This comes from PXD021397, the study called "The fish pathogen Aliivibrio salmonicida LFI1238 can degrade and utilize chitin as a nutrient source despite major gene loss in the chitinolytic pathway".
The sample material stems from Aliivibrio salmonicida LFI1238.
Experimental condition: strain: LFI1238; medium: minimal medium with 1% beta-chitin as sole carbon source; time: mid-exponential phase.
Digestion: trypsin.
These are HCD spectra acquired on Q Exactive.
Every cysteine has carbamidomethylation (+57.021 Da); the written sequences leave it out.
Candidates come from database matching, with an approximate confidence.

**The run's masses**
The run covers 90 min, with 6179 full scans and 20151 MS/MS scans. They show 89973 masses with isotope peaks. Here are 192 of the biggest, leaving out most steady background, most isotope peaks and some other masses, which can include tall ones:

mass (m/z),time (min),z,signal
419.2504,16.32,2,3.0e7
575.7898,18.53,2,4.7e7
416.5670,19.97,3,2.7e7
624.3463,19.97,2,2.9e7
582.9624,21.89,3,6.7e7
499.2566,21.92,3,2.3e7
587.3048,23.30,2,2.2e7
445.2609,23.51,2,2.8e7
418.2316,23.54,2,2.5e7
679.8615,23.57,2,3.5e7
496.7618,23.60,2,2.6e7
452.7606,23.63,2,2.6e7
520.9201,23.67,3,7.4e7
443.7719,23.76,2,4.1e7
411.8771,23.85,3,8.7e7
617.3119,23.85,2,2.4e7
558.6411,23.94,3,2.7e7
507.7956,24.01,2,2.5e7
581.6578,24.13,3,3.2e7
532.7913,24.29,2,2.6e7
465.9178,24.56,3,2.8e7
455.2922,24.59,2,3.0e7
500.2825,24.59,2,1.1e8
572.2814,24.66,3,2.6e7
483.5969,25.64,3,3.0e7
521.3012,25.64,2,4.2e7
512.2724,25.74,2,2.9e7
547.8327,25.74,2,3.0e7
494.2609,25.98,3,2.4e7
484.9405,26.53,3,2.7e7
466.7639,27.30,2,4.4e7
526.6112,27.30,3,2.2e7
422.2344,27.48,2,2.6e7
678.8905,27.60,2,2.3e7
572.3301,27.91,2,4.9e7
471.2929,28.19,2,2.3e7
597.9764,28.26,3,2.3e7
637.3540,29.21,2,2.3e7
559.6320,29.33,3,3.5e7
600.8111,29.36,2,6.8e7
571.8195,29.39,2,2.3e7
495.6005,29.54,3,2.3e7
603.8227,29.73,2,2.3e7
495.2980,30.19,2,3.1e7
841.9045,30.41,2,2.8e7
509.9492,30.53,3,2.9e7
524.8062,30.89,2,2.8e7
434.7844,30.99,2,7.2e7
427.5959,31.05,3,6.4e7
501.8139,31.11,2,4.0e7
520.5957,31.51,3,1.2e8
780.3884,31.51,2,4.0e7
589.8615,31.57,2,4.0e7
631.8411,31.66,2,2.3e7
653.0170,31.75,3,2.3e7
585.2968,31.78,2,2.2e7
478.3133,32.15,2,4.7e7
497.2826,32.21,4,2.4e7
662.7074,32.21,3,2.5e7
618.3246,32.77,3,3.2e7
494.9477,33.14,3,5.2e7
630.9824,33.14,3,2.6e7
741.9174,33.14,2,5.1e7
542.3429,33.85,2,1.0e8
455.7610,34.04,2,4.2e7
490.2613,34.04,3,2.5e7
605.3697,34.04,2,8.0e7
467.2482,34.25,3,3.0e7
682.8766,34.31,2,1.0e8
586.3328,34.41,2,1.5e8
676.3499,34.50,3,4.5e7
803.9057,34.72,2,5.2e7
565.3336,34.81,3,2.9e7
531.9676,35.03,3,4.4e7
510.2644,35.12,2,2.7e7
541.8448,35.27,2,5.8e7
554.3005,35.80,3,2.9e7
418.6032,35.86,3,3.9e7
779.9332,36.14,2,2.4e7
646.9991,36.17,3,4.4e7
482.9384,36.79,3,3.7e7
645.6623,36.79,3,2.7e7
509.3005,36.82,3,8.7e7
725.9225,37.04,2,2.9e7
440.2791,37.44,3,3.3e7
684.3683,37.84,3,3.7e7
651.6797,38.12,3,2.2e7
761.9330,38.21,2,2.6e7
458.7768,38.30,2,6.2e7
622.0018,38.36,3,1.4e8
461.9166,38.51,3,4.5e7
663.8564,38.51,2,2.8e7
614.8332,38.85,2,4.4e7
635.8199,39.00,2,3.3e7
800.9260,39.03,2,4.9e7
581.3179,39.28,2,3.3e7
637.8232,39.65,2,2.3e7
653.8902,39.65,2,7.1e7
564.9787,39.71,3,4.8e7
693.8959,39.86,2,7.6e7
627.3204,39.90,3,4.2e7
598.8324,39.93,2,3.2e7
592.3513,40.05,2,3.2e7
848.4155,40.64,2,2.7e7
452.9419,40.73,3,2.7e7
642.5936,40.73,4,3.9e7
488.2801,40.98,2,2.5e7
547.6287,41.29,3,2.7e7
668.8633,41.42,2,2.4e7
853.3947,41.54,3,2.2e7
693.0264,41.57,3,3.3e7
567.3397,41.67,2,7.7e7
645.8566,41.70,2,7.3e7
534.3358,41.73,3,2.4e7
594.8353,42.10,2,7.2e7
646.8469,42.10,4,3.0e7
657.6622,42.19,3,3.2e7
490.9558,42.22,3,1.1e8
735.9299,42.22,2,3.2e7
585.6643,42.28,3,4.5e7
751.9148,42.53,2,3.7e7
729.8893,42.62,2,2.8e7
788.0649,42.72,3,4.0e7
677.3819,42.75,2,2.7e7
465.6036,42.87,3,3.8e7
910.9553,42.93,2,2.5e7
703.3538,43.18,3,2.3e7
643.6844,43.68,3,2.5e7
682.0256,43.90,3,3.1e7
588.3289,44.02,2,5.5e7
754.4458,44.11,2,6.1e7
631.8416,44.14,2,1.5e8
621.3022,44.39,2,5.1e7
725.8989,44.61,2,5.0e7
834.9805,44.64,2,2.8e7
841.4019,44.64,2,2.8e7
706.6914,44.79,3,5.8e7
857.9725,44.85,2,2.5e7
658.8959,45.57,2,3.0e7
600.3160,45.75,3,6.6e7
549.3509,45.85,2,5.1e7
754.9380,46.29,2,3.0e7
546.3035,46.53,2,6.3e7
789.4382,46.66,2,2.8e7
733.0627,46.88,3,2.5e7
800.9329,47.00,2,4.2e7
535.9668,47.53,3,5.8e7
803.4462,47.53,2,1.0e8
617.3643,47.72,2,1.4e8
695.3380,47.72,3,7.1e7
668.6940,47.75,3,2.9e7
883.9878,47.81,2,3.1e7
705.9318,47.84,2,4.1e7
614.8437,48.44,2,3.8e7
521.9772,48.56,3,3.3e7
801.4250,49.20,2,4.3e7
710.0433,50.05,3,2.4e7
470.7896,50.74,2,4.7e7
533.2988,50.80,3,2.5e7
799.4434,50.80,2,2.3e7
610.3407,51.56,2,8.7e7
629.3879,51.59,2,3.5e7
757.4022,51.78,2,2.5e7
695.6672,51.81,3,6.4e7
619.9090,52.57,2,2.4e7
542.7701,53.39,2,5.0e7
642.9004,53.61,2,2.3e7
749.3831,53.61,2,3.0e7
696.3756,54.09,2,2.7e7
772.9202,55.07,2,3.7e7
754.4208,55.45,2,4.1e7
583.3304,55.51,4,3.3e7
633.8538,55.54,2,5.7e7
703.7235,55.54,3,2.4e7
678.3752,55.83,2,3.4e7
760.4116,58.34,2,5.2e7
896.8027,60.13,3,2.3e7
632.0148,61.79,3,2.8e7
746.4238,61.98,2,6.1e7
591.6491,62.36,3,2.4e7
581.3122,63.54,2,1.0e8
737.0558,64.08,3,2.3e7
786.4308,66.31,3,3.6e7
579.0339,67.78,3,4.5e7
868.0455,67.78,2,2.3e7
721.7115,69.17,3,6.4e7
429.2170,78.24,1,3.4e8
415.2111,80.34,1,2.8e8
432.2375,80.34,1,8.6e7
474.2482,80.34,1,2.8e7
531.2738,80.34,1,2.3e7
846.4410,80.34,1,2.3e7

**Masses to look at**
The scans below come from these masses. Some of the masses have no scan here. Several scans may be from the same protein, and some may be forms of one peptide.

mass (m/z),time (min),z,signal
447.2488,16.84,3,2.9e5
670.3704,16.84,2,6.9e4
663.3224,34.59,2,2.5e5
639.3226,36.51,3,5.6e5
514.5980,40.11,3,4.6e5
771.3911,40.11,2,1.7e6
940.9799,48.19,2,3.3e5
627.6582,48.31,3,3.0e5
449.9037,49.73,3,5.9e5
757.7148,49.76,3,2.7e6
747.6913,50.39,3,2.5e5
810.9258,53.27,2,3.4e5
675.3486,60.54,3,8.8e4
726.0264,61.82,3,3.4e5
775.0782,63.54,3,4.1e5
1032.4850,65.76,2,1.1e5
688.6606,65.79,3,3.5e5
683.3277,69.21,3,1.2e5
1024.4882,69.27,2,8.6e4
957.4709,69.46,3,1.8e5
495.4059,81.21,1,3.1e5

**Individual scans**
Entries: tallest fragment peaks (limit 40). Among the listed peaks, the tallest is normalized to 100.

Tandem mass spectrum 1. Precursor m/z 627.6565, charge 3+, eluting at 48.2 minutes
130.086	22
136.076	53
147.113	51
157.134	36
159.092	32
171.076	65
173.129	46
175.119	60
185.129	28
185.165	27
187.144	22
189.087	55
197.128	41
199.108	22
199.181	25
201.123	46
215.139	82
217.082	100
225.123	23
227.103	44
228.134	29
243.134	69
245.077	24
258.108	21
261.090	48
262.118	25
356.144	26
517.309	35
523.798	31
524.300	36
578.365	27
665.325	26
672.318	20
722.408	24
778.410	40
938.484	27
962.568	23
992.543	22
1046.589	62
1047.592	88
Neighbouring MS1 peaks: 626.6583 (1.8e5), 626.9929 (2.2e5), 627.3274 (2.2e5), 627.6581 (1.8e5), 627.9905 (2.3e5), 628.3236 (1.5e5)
Peak labels: 136.076 [Y immonium], 147.113 [y1], 201.123 [b2], 173.129 [a2], 938.484 [y8], 722.408 [y6], 130.086 [y1-NH3], 672.318 [b6]
Sequence: VTDELNISATDYLDIAK (highly likely)
Protein: Nucleoid-associated protein VSAL_I1059 (VSAL_I1059, B6EIV0)

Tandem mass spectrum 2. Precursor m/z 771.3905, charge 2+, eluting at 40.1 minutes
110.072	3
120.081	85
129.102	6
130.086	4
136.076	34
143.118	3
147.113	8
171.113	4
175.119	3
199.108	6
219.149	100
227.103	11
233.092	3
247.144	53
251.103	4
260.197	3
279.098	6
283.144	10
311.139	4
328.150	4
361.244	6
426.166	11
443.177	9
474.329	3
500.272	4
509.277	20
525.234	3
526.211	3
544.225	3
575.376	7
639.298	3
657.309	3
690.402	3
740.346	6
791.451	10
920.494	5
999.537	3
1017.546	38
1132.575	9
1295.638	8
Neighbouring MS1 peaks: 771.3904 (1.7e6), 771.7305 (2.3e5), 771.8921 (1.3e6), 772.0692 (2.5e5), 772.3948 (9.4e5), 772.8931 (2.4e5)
Peak labels: 219.149 [a2], 120.081 [F immonium], 247.144 [b2], 1017.546 [y9], 136.076 [Y immonium], 509.277 [y9 2+], 426.166 [int FYD], 227.103 [int PE], 283.144 [int FY-CO], 791.451 [y7], 443.177 [int DPET], 1132.575 [y10], 1295.638 [y11], 147.113 [y1], 575.376 [y5], 361.244 [y3], 199.108 [int PE-CO], 129.102 [y1-H2O], 279.098 [int YD], 920.494 [y8], 328.150 [int PET], 311.139 [int FY], 251.103 [int YD-CO], 130.086 [y1-NH3], 500.272 [y9-H2O 2+], 690.402 [y6], 474.329 [y4], 260.197 [y2], 657.309 [int PETDTL], 525.234 [b4], 544.225 [int PETDT], 999.537 [y9-H2O]
Sequence: VFYDPETDTLTIK (almost certain)
Protein: Nucleoid-associated protein VSAL_I1059 (VSAL_I1059, B6EIV0)

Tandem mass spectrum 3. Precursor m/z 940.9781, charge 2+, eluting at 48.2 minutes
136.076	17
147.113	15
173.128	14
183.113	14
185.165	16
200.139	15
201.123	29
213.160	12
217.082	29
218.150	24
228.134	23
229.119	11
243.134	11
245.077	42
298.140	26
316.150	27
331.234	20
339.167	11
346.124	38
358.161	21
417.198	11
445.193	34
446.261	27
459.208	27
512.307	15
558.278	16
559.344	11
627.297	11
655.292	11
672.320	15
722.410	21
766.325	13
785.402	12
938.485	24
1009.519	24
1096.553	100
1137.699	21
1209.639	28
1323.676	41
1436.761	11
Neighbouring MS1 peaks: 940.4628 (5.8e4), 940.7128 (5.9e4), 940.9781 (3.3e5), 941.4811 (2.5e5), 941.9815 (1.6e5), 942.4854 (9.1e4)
The same neutral mass as scan 1, in a different charge state and at about the same time. Recurring here: that scan's b2, b6, y1, y6 and y8.
Peak labels: 1096.553 [y10], 245.077 [int DE], 1323.676 [y12], 346.124 [int TDE], 445.193 [b4], 217.082 [int TD], 201.123 [b2], 1209.639 [y11], 459.208 [int TDEL], 446.261 [y4], 316.150 [b3], 298.140 [b3-H2O], 218.150 [y2], 938.485 [y8], 1009.519 [y9], 228.134 [int LN], 722.410 [y6], 358.161 [int DEL], 331.234 [y3], 136.076 [Y immonium], 558.278 [b5], 672.320 [b6], 147.113 [y1], 200.139 [y2-H2O], 183.113 [b2-H2O], 173.128 [a2], 785.402 [b7], 243.134 [int EL], 559.344 [y5], 229.119 [int LD], 1436.761 [y13], 655.292 [b6-NH3], 417.198 [a4]
Sequence: VTDELNISATDYLDIAK (almost certain)
Protein: Nucleoid-associated protein VSAL_I1059 (VSAL_I1059, B6EIV0)

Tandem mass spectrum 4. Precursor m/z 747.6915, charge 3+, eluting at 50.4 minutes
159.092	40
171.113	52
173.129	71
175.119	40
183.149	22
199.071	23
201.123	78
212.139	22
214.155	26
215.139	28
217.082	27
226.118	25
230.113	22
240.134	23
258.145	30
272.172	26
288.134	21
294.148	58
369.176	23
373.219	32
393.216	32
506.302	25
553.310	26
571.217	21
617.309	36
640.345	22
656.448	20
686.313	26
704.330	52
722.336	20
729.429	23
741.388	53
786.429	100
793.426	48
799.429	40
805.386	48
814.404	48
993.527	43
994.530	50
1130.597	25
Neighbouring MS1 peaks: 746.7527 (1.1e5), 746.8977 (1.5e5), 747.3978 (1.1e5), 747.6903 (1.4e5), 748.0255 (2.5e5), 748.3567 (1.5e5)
Peak labels: 294.148 [y2], 704.330 [b7-H2O], 793.426 [y6], 159.092 [W immonium], 393.216 [y3], 506.302 [y4], 729.429 [y6-CH4SO], 722.336 [b7]
Sequence: FN[Deamidated]GSLTTPPCSEGVTWLVM[Oxidation]K (more likely than not)
Protein: Carbonic anhydrase (cah, B6EIU7), if the peptide is right

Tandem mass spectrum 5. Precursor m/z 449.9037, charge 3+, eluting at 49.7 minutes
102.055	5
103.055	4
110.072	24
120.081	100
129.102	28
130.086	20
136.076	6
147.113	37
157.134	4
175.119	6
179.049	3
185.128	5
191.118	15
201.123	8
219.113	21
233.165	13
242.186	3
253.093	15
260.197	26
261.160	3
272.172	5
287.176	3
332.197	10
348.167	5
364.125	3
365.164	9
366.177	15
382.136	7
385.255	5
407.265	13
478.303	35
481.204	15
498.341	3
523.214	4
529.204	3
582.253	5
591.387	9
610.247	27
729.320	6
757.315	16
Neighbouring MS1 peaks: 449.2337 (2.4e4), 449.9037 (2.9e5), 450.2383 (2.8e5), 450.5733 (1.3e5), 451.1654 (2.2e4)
Peak labels: 120.081 [F immonium], 147.113 [y1], 478.303 [y4], 129.102 [y1-H2O], 610.247 [b5], 260.197 [y2], 110.072 [H immonium], 219.113 [int AF], 130.086 [y1-NH3], 757.315 [b6], 253.093 [int HD], 366.177 [b3], 191.118 [int AF-CO], 481.204 [b4], 407.265 [y3], 233.165 [int FL-CO], 332.197 [int FLA], 591.387 [y5], 201.123 [a2], 382.136 [int HDE], 729.320 [a6], 185.128 [int LA], 582.253 [a5], 102.055 [E immonium], 348.167 [b3-H2O], 157.134 [int LA-CO], 242.186 [y2-H2O], 364.125 [int HDE-H2O], 529.204 [int HDEF], 261.160 [int FL]
Sequence: DIHDEFLAFIK (almost certain)
Protein: DNA polymerase III subunit epsilon (dnaQ, B6EJV1)

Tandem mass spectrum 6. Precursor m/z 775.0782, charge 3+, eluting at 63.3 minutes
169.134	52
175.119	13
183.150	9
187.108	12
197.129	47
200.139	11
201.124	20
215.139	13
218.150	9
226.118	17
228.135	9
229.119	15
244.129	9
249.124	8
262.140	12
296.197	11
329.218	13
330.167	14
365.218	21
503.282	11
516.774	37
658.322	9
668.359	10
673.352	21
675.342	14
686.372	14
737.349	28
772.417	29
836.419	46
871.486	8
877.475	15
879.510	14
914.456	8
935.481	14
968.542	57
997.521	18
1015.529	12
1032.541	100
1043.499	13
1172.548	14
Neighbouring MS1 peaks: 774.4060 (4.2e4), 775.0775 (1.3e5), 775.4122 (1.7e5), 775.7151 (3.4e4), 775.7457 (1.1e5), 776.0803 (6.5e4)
Peak labels: 1032.541 [y9], 968.542 [y9-CH4SO], 169.134 [int PV-CO], 197.129 [int PV], 836.419 [y7], 516.774 [y9 2+], 772.417 [y7-CH4SO], 737.349 [y6], 673.352 [y6-CH4SO], 201.124 [int LD-CO], 997.521 [b10-H2O], 226.118 [b3-H2O], 229.119 [int LD], 935.481 [y8], 686.372 [b7], 330.167 [int TLD], 215.139 [int IT], 187.108 [b2], 262.140 [y2], 1015.529 [b10], 503.282 [y4], 296.197 [int PVV], 668.359 [b7-H2O], 244.129 [b3], 658.322 [int PVVSM[Oxidation]Q], 871.486 [y8-CH4SO]
Sequence: VSGITLDIESYLPVVSM[Oxidation]QIDK (almost certain)
Protein: Toluene tolerance protein Ttg2C (VSAL_I0507, B6EMB1)

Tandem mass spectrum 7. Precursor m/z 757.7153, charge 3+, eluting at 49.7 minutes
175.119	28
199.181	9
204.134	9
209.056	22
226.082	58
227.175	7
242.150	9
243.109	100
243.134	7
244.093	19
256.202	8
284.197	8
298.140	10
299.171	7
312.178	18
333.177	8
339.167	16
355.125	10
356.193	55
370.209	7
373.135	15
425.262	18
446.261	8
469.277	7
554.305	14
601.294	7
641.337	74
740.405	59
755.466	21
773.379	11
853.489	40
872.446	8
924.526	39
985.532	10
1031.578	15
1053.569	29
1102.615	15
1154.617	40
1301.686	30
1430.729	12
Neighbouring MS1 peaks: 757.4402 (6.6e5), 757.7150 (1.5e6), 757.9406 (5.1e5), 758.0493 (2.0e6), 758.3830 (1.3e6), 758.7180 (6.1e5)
Peak labels: 243.109 [b2], 641.337 [y5], 740.405 [y6], 226.082 [b2-NH3], 356.193 [b3], 853.489 [y7], 1154.617 [y10], 924.526 [y8], 1301.686 [y11], 1053.569 [y9], 175.119 [y1], 244.093 [int EN], 425.262 [y3], 312.178 [y2], 339.167 [b3-NH3], 373.135 [int ENE], 554.305 [y4], 1430.729 [y12], 355.125 [int ENE-H2O], 242.150 [int QL], 199.181 [int LL-CO], 243.134 [int LE], 227.175 [int LL], 469.277 [b4]
Sequence: NQLLENEEFTEALVSELHR (almost certain)
Protein: Nucleoid-associated protein VSAL_I1059 (VSAL_I1059, B6EIV0)
Probably co-isolated: LGIQAFEPVLIEGK [z=2] - 204.134 [y2], 284.197 [b3], 333.177 [y3], 446.261 [y4], 755.466 [y7], 1031.578 [y9], 1102.615 [y10]

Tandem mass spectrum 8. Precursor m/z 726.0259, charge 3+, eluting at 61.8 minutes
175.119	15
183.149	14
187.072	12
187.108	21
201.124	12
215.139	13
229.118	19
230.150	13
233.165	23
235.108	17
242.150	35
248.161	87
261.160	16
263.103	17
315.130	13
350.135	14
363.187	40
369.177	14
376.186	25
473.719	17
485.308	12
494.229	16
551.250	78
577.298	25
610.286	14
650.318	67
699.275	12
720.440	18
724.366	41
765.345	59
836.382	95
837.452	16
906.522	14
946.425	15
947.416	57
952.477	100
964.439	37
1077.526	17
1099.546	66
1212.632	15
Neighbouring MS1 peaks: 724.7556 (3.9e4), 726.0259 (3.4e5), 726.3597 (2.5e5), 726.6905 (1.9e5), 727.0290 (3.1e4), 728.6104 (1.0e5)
Peak labels: 952.477 [b8], 836.382 [y8], 248.161 [y2], 551.250 [y5], 650.318 [y6], 1099.546 [b9], 765.345 [y7], 947.416 [y9-NH3], 724.366 [b6], 363.187 [y3], 964.439 [y9], 242.150 [int LQ], 577.298 [b5], 376.186 [int FLD], 233.165 [int FL-CO], 187.108 [int VS], 229.118 [int LD], 263.103 [int DF], 235.108 [int DF-CO], 473.719 [y9-H2O 2+], 1077.526 [y10], 837.452 [b7], 261.160 [int FL], 494.229 [y4], 1212.632 [b10], 946.425 [y9-H2O], 350.135 [int SDF], 230.150 [y2-H2O], 315.130 [int QAD], 187.072 [int AD], 201.124 [int LD-CO]
Sequence: KVSDFFLDFLQADVGMDTK (almost certain)
Protein: Nucleoid-associated protein VSAL_I1059 (VSAL_I1059, B6EIV0)

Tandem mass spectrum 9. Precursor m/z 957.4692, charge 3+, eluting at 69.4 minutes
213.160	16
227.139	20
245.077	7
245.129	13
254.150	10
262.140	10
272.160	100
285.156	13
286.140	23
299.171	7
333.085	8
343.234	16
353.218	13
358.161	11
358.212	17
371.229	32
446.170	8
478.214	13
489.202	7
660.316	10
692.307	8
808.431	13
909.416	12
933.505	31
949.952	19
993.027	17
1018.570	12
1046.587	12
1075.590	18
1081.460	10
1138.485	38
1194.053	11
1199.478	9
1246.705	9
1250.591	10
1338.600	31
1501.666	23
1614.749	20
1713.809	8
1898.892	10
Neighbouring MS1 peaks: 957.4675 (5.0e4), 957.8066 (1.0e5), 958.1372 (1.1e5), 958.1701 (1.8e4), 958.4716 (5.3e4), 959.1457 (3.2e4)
Peak labels: 272.160 [b3], 1138.485 [y11], 371.229 [b4], 1338.600 [y13], 1501.666 [y14], 1614.749 [y15], 949.952 [y18 2+], 343.234 [a4], 213.160 [int LV], 353.218 [b4-H2O], 478.214 [y4], 285.156 [int GQV], 909.416 [y8], 1194.053 [y22 2+], 358.161 [int LED], 254.150 [b3-H2O], 262.140 [y2], 1081.460 [y10], 1250.591 [y23 2+], 1898.892 [y18], 1713.809 [y16], 299.171 [int IGQ], 245.077 [int ED], 489.202 [int LEDM]
Sequence: SALVLEDMIGQVLYSIGGDSSEKSEDK (almost certain)
Protein: Toluene tolerance protein Ttg2C (VSAL_I0507, B6EMB1)

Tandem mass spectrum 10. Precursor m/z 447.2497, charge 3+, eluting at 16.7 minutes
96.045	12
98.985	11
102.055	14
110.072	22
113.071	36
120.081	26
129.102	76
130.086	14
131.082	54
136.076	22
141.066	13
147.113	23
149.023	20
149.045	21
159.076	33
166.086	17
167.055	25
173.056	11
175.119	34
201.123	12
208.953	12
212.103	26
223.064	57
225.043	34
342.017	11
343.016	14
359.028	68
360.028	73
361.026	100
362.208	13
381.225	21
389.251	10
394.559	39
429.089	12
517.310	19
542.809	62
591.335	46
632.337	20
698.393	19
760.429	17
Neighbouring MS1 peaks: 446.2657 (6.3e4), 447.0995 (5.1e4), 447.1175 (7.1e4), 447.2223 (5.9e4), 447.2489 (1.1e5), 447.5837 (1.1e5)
Peak labels: 542.809 [y9 2+], 131.082 [a2], 591.335 [y10 2+], 394.559 [y10 3+], 175.119 [y1], 159.076 [b2], 632.337 [y5], 517.310 [y4], 760.429 [y6], 141.066 [b2-H2O], 362.208 [y9 3+], 389.251 [y3]
Sequence: GTPPNLKDQLTR (almost certain)
Protein: Nucleoid-associated protein VSAL_I1059 (VSAL_I1059, B6EIV0)

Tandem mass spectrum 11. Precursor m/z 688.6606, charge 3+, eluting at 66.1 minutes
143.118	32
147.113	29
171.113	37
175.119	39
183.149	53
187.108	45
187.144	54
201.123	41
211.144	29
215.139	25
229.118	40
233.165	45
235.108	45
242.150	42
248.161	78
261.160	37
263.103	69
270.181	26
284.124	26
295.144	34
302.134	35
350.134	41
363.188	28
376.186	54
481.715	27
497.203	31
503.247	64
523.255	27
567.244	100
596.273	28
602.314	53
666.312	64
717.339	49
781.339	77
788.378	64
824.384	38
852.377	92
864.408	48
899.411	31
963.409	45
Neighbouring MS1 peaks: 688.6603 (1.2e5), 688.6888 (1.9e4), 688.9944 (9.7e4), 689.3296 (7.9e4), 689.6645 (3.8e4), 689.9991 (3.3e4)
Peak labels: 567.244 [y5], 852.377 [y8], 248.161 [y2], 781.339 [y7], 503.247 [y5-CH4SO], 666.312 [y6], 788.378 [y8-CH4SO], 376.186 [int FLD], 602.314 [y6-CH4SO], 717.339 [y7-CH4SO], 187.108 [b2], 963.409 [y9-NH3], 350.134 [int SDF], 824.384 [b7], 302.134 [b3], 497.203 [int SDFF], 147.113 [y1], 596.273 [b5], 363.188 [y3], 523.255 [int DFFL], 481.715 [y9-H2O 2+], 284.124 [y5 2+]
Sequence: VSDFFLDFLQADVGM[Oxidation]DTK (almost certain)
Protein: Nucleoid-associated protein VSAL_I1059 (VSAL_I1059, B6EIV0)

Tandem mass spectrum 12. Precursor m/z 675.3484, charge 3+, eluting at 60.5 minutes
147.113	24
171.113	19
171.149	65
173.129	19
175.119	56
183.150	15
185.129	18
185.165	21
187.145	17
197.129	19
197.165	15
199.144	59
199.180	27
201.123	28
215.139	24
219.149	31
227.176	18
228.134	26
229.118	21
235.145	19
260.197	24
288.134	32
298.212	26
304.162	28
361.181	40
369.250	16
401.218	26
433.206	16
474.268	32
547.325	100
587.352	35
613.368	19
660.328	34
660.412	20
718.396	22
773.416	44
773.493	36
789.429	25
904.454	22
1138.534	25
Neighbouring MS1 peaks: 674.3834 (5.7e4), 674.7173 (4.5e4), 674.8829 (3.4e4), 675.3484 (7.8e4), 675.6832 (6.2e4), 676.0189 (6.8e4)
Peak labels: 175.119 [y1], 361.181 [y3], 587.352 [y5], 474.268 [y4], 219.149 [a2], 304.162 [b3], 228.134 [int VGA], 789.429 [y7], 718.396 [y6], 904.454 [y8]
Sequence: FVGAGGGLSLNFDAMLLGER (highly likely)
Protein: Nucleoid-associated protein VSAL_I1059 (VSAL_I1059, B6EIV0)

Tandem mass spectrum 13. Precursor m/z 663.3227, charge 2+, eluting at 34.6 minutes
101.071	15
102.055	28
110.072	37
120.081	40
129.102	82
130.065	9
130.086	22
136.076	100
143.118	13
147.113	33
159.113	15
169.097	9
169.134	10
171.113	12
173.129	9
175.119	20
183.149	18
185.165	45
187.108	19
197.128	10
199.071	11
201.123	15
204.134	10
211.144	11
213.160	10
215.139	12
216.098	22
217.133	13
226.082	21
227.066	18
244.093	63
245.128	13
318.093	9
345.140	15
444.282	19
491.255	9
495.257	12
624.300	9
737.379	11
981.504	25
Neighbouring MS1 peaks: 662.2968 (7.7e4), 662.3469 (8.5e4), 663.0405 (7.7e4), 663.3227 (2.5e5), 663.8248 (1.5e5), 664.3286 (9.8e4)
Peak labels: 129.102 [y1-H2O], 244.093 [b2], 120.081 [F immonium], 147.113 [y1], 102.055 [E immonium], 981.504 [y8], 130.086 [y1-NH3], 216.098 [a2], 226.082 [b2-H2O], 227.066 [b2-NH3], 345.140 [b3], 495.257 [y4], 737.379 [y6], 624.300 [y5], 491.255 [y8 2+]
Sequence: NETPFLEFSNK (almost certain)
Protein: Nucleoid-associated protein VSAL_I1059 (VSAL_I1059, B6EIV0)

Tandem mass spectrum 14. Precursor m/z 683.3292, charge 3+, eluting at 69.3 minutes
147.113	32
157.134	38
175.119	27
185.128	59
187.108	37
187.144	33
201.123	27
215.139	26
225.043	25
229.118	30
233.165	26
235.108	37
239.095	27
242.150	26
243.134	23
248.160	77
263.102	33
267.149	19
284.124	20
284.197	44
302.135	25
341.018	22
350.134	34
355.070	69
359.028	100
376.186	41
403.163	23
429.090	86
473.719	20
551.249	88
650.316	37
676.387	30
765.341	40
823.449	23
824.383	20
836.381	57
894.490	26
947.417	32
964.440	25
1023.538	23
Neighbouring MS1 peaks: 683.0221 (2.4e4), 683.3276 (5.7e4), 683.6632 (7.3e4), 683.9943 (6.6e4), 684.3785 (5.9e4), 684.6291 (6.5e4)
Relative to scan 11, the neutral mass is about 15.99 Da lighter. The peaks in common include scan 11's b2, b3, b7, y1 and y2. Shifted by that mass: scan 11's y5 to 551.249, y6 to 650.316, y7 to 765.341, y8 to 836.381.
Peak labels: 551.249 [y5], 248.160 [y2], 836.381 [y8], 376.186 [int FLD], 765.341 [y7], 650.316 [y6], 187.108 [b2], 350.134 [int SDF], 947.417 [y9-NH3], 147.113 [y1], 302.135 [b3], 964.440 [y9], 403.163 [int DVGM], 824.383 [b7], 284.124 [b3-H2O], 473.719 [y9-H2O 2+]
Sequence: VSDFFLDFLQADVGMDTK (almost certain)
Protein: Nucleoid-associated protein VSAL_I1059 (VSAL_I1059, B6EIV0)

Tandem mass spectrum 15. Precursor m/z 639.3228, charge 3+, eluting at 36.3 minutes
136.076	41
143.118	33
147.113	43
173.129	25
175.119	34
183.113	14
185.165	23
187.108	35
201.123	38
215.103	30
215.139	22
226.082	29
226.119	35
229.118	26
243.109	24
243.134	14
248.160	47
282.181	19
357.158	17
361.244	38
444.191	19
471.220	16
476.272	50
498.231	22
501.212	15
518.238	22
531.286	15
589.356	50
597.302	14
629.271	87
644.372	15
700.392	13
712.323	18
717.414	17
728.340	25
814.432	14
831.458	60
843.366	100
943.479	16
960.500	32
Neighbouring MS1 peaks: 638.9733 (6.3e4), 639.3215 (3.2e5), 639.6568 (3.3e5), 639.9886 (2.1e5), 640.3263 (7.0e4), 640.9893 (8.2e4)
Peak labels: 843.366 [b8], 629.271 [b6], 831.458 [y7], 476.272 [y4], 589.356 [y5], 248.160 [y2], 147.113 [y1], 361.244 [y3], 201.123 [int DL-CO], 226.119 [int PQ], 187.108 [int VD-CO], 960.500 [y8], 215.103 [int VD], 229.118 [int DL], 728.340 [b7], 243.109 [int NQ], 498.231 [int PQSGQ], 215.139 [int LT], 444.191 [b4], 717.414 [y6], 357.158 [b3], 471.220 [int NQLD], 943.479 [y8-NH3], 501.212 [b5], 814.432 [y7-NH3], 243.134 [int LE], 597.302 [int PQSGQV], 700.392 [y6-NH3]
Sequence: MPQSGQVDLENQLDLTK (almost certain)
Protein: Carbonic anhydrase (cah, B6EIU7)

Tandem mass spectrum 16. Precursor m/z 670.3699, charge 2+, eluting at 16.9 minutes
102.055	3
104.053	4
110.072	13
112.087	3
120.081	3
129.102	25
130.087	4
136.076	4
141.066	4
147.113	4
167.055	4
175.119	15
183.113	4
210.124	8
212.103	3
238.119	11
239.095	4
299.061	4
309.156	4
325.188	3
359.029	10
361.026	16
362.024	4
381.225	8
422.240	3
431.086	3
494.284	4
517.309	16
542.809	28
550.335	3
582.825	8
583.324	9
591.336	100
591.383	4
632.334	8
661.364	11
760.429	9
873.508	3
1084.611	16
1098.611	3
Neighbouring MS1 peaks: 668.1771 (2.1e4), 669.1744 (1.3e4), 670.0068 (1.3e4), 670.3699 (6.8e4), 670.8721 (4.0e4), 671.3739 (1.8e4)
Same neutral mass as scan 10, in a different charge state and at about the same time. The peaks in common include scan 10's y1, y4, y5, y6, y9 2+ and y10 2+.
Peak labels: 591.336 [y10 2+], 542.809 [y9 2+], 1084.611 [y9], 517.309 [y4], 175.119 [y1], 238.119 [b3-H2O], 661.364 [parent-H2O 2+], 760.429 [y6], 583.324 [y10-NH3 2+ isotope], 632.334 [y5], 582.825 [y10-NH3 2+], 494.284 [y8 2+], 141.066 [b2-H2O], 309.156 [int PPN], 212.103 [int PN], 325.188 [int PNL], 550.335 [int PPNLK], 873.508 [y7], 112.087 [R-NH3 immonium], 422.240 [int PPNL]
Sequence: GTPPNLKDQLTR (almost certain)
Protein: Nucleoid-associated protein VSAL_I1059 (VSAL_I1059, B6EIV0)

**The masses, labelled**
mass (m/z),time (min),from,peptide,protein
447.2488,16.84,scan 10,GTPPNLKDQLTR,VSAL_I1059
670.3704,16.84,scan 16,GTPPNLKDQLTR,VSAL_I1059
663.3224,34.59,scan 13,NETPFLEFSNK,VSAL_I1059
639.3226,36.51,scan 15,MPQSGQVDLENQLDLTK,cah
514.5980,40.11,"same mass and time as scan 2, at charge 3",VFYDPETDTLTIK,VSAL_I1059
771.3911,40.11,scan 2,VFYDPETDTLTIK,VSAL_I1059
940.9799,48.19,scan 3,VTDELNISATDYLDIAK,VSAL_I1059
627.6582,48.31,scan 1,VTDELNISATDYLDIAK,VSAL_I1059
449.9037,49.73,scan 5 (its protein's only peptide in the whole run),DIHDEFLAFIK,dnaQ (rests on one peptide)
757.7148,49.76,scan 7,NQLLENEEFTEALVSELHR,VSAL_I1059
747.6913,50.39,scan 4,FN[Deamidated]GSLTTPPCSEGVTWLVM[Oxidation]K (uncertain),"cah, if the peptide is right"
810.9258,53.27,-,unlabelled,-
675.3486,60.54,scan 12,FVGAGGGLSLNFDAMLLGER,VSAL_I1059
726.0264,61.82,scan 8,KVSDFFLDFLQADVGMDTK,VSAL_I1059
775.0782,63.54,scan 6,VSGITLDIESYLPVVSM[Oxidation]QIDK,Toluene tolerance protein Ttg2C (B6EMB1)
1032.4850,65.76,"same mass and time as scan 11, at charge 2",VSDFFLDFLQADVGM[Oxidation]DTK,VSAL_I1059
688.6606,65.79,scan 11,VSDFFLDFLQADVGM[Oxidation]DTK,VSAL_I1059
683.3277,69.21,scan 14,VSDFFLDFLQADVGMDTK,VSAL_I1059
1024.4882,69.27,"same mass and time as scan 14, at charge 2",VSDFFLDFLQADVGMDTK,VSAL_I1059
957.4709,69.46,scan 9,SALVLEDMIGQVLYSIGGDSSEKSEDK,Toluene tolerance protein Ttg2C (B6EMB1)
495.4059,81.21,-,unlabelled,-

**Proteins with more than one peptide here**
- Scans 1, 2, 3, 7, 8, 10, 11, 12, 13, 14 and 16: 8 peptides of Nucleoid-associated protein VSAL_I1059 (VSAL_I1059, B6EIV0). These scans cover residues 27-45, 74-84, 130-146, 178-196 and 287-331 of its 338 residues.
- Scans 6 and 9: 2 peptides of Toluene tolerance protein Ttg2C (VSAL_I0507, B6EMB1). These scans cover residues 69-89 and 138-164 of its 164 residues.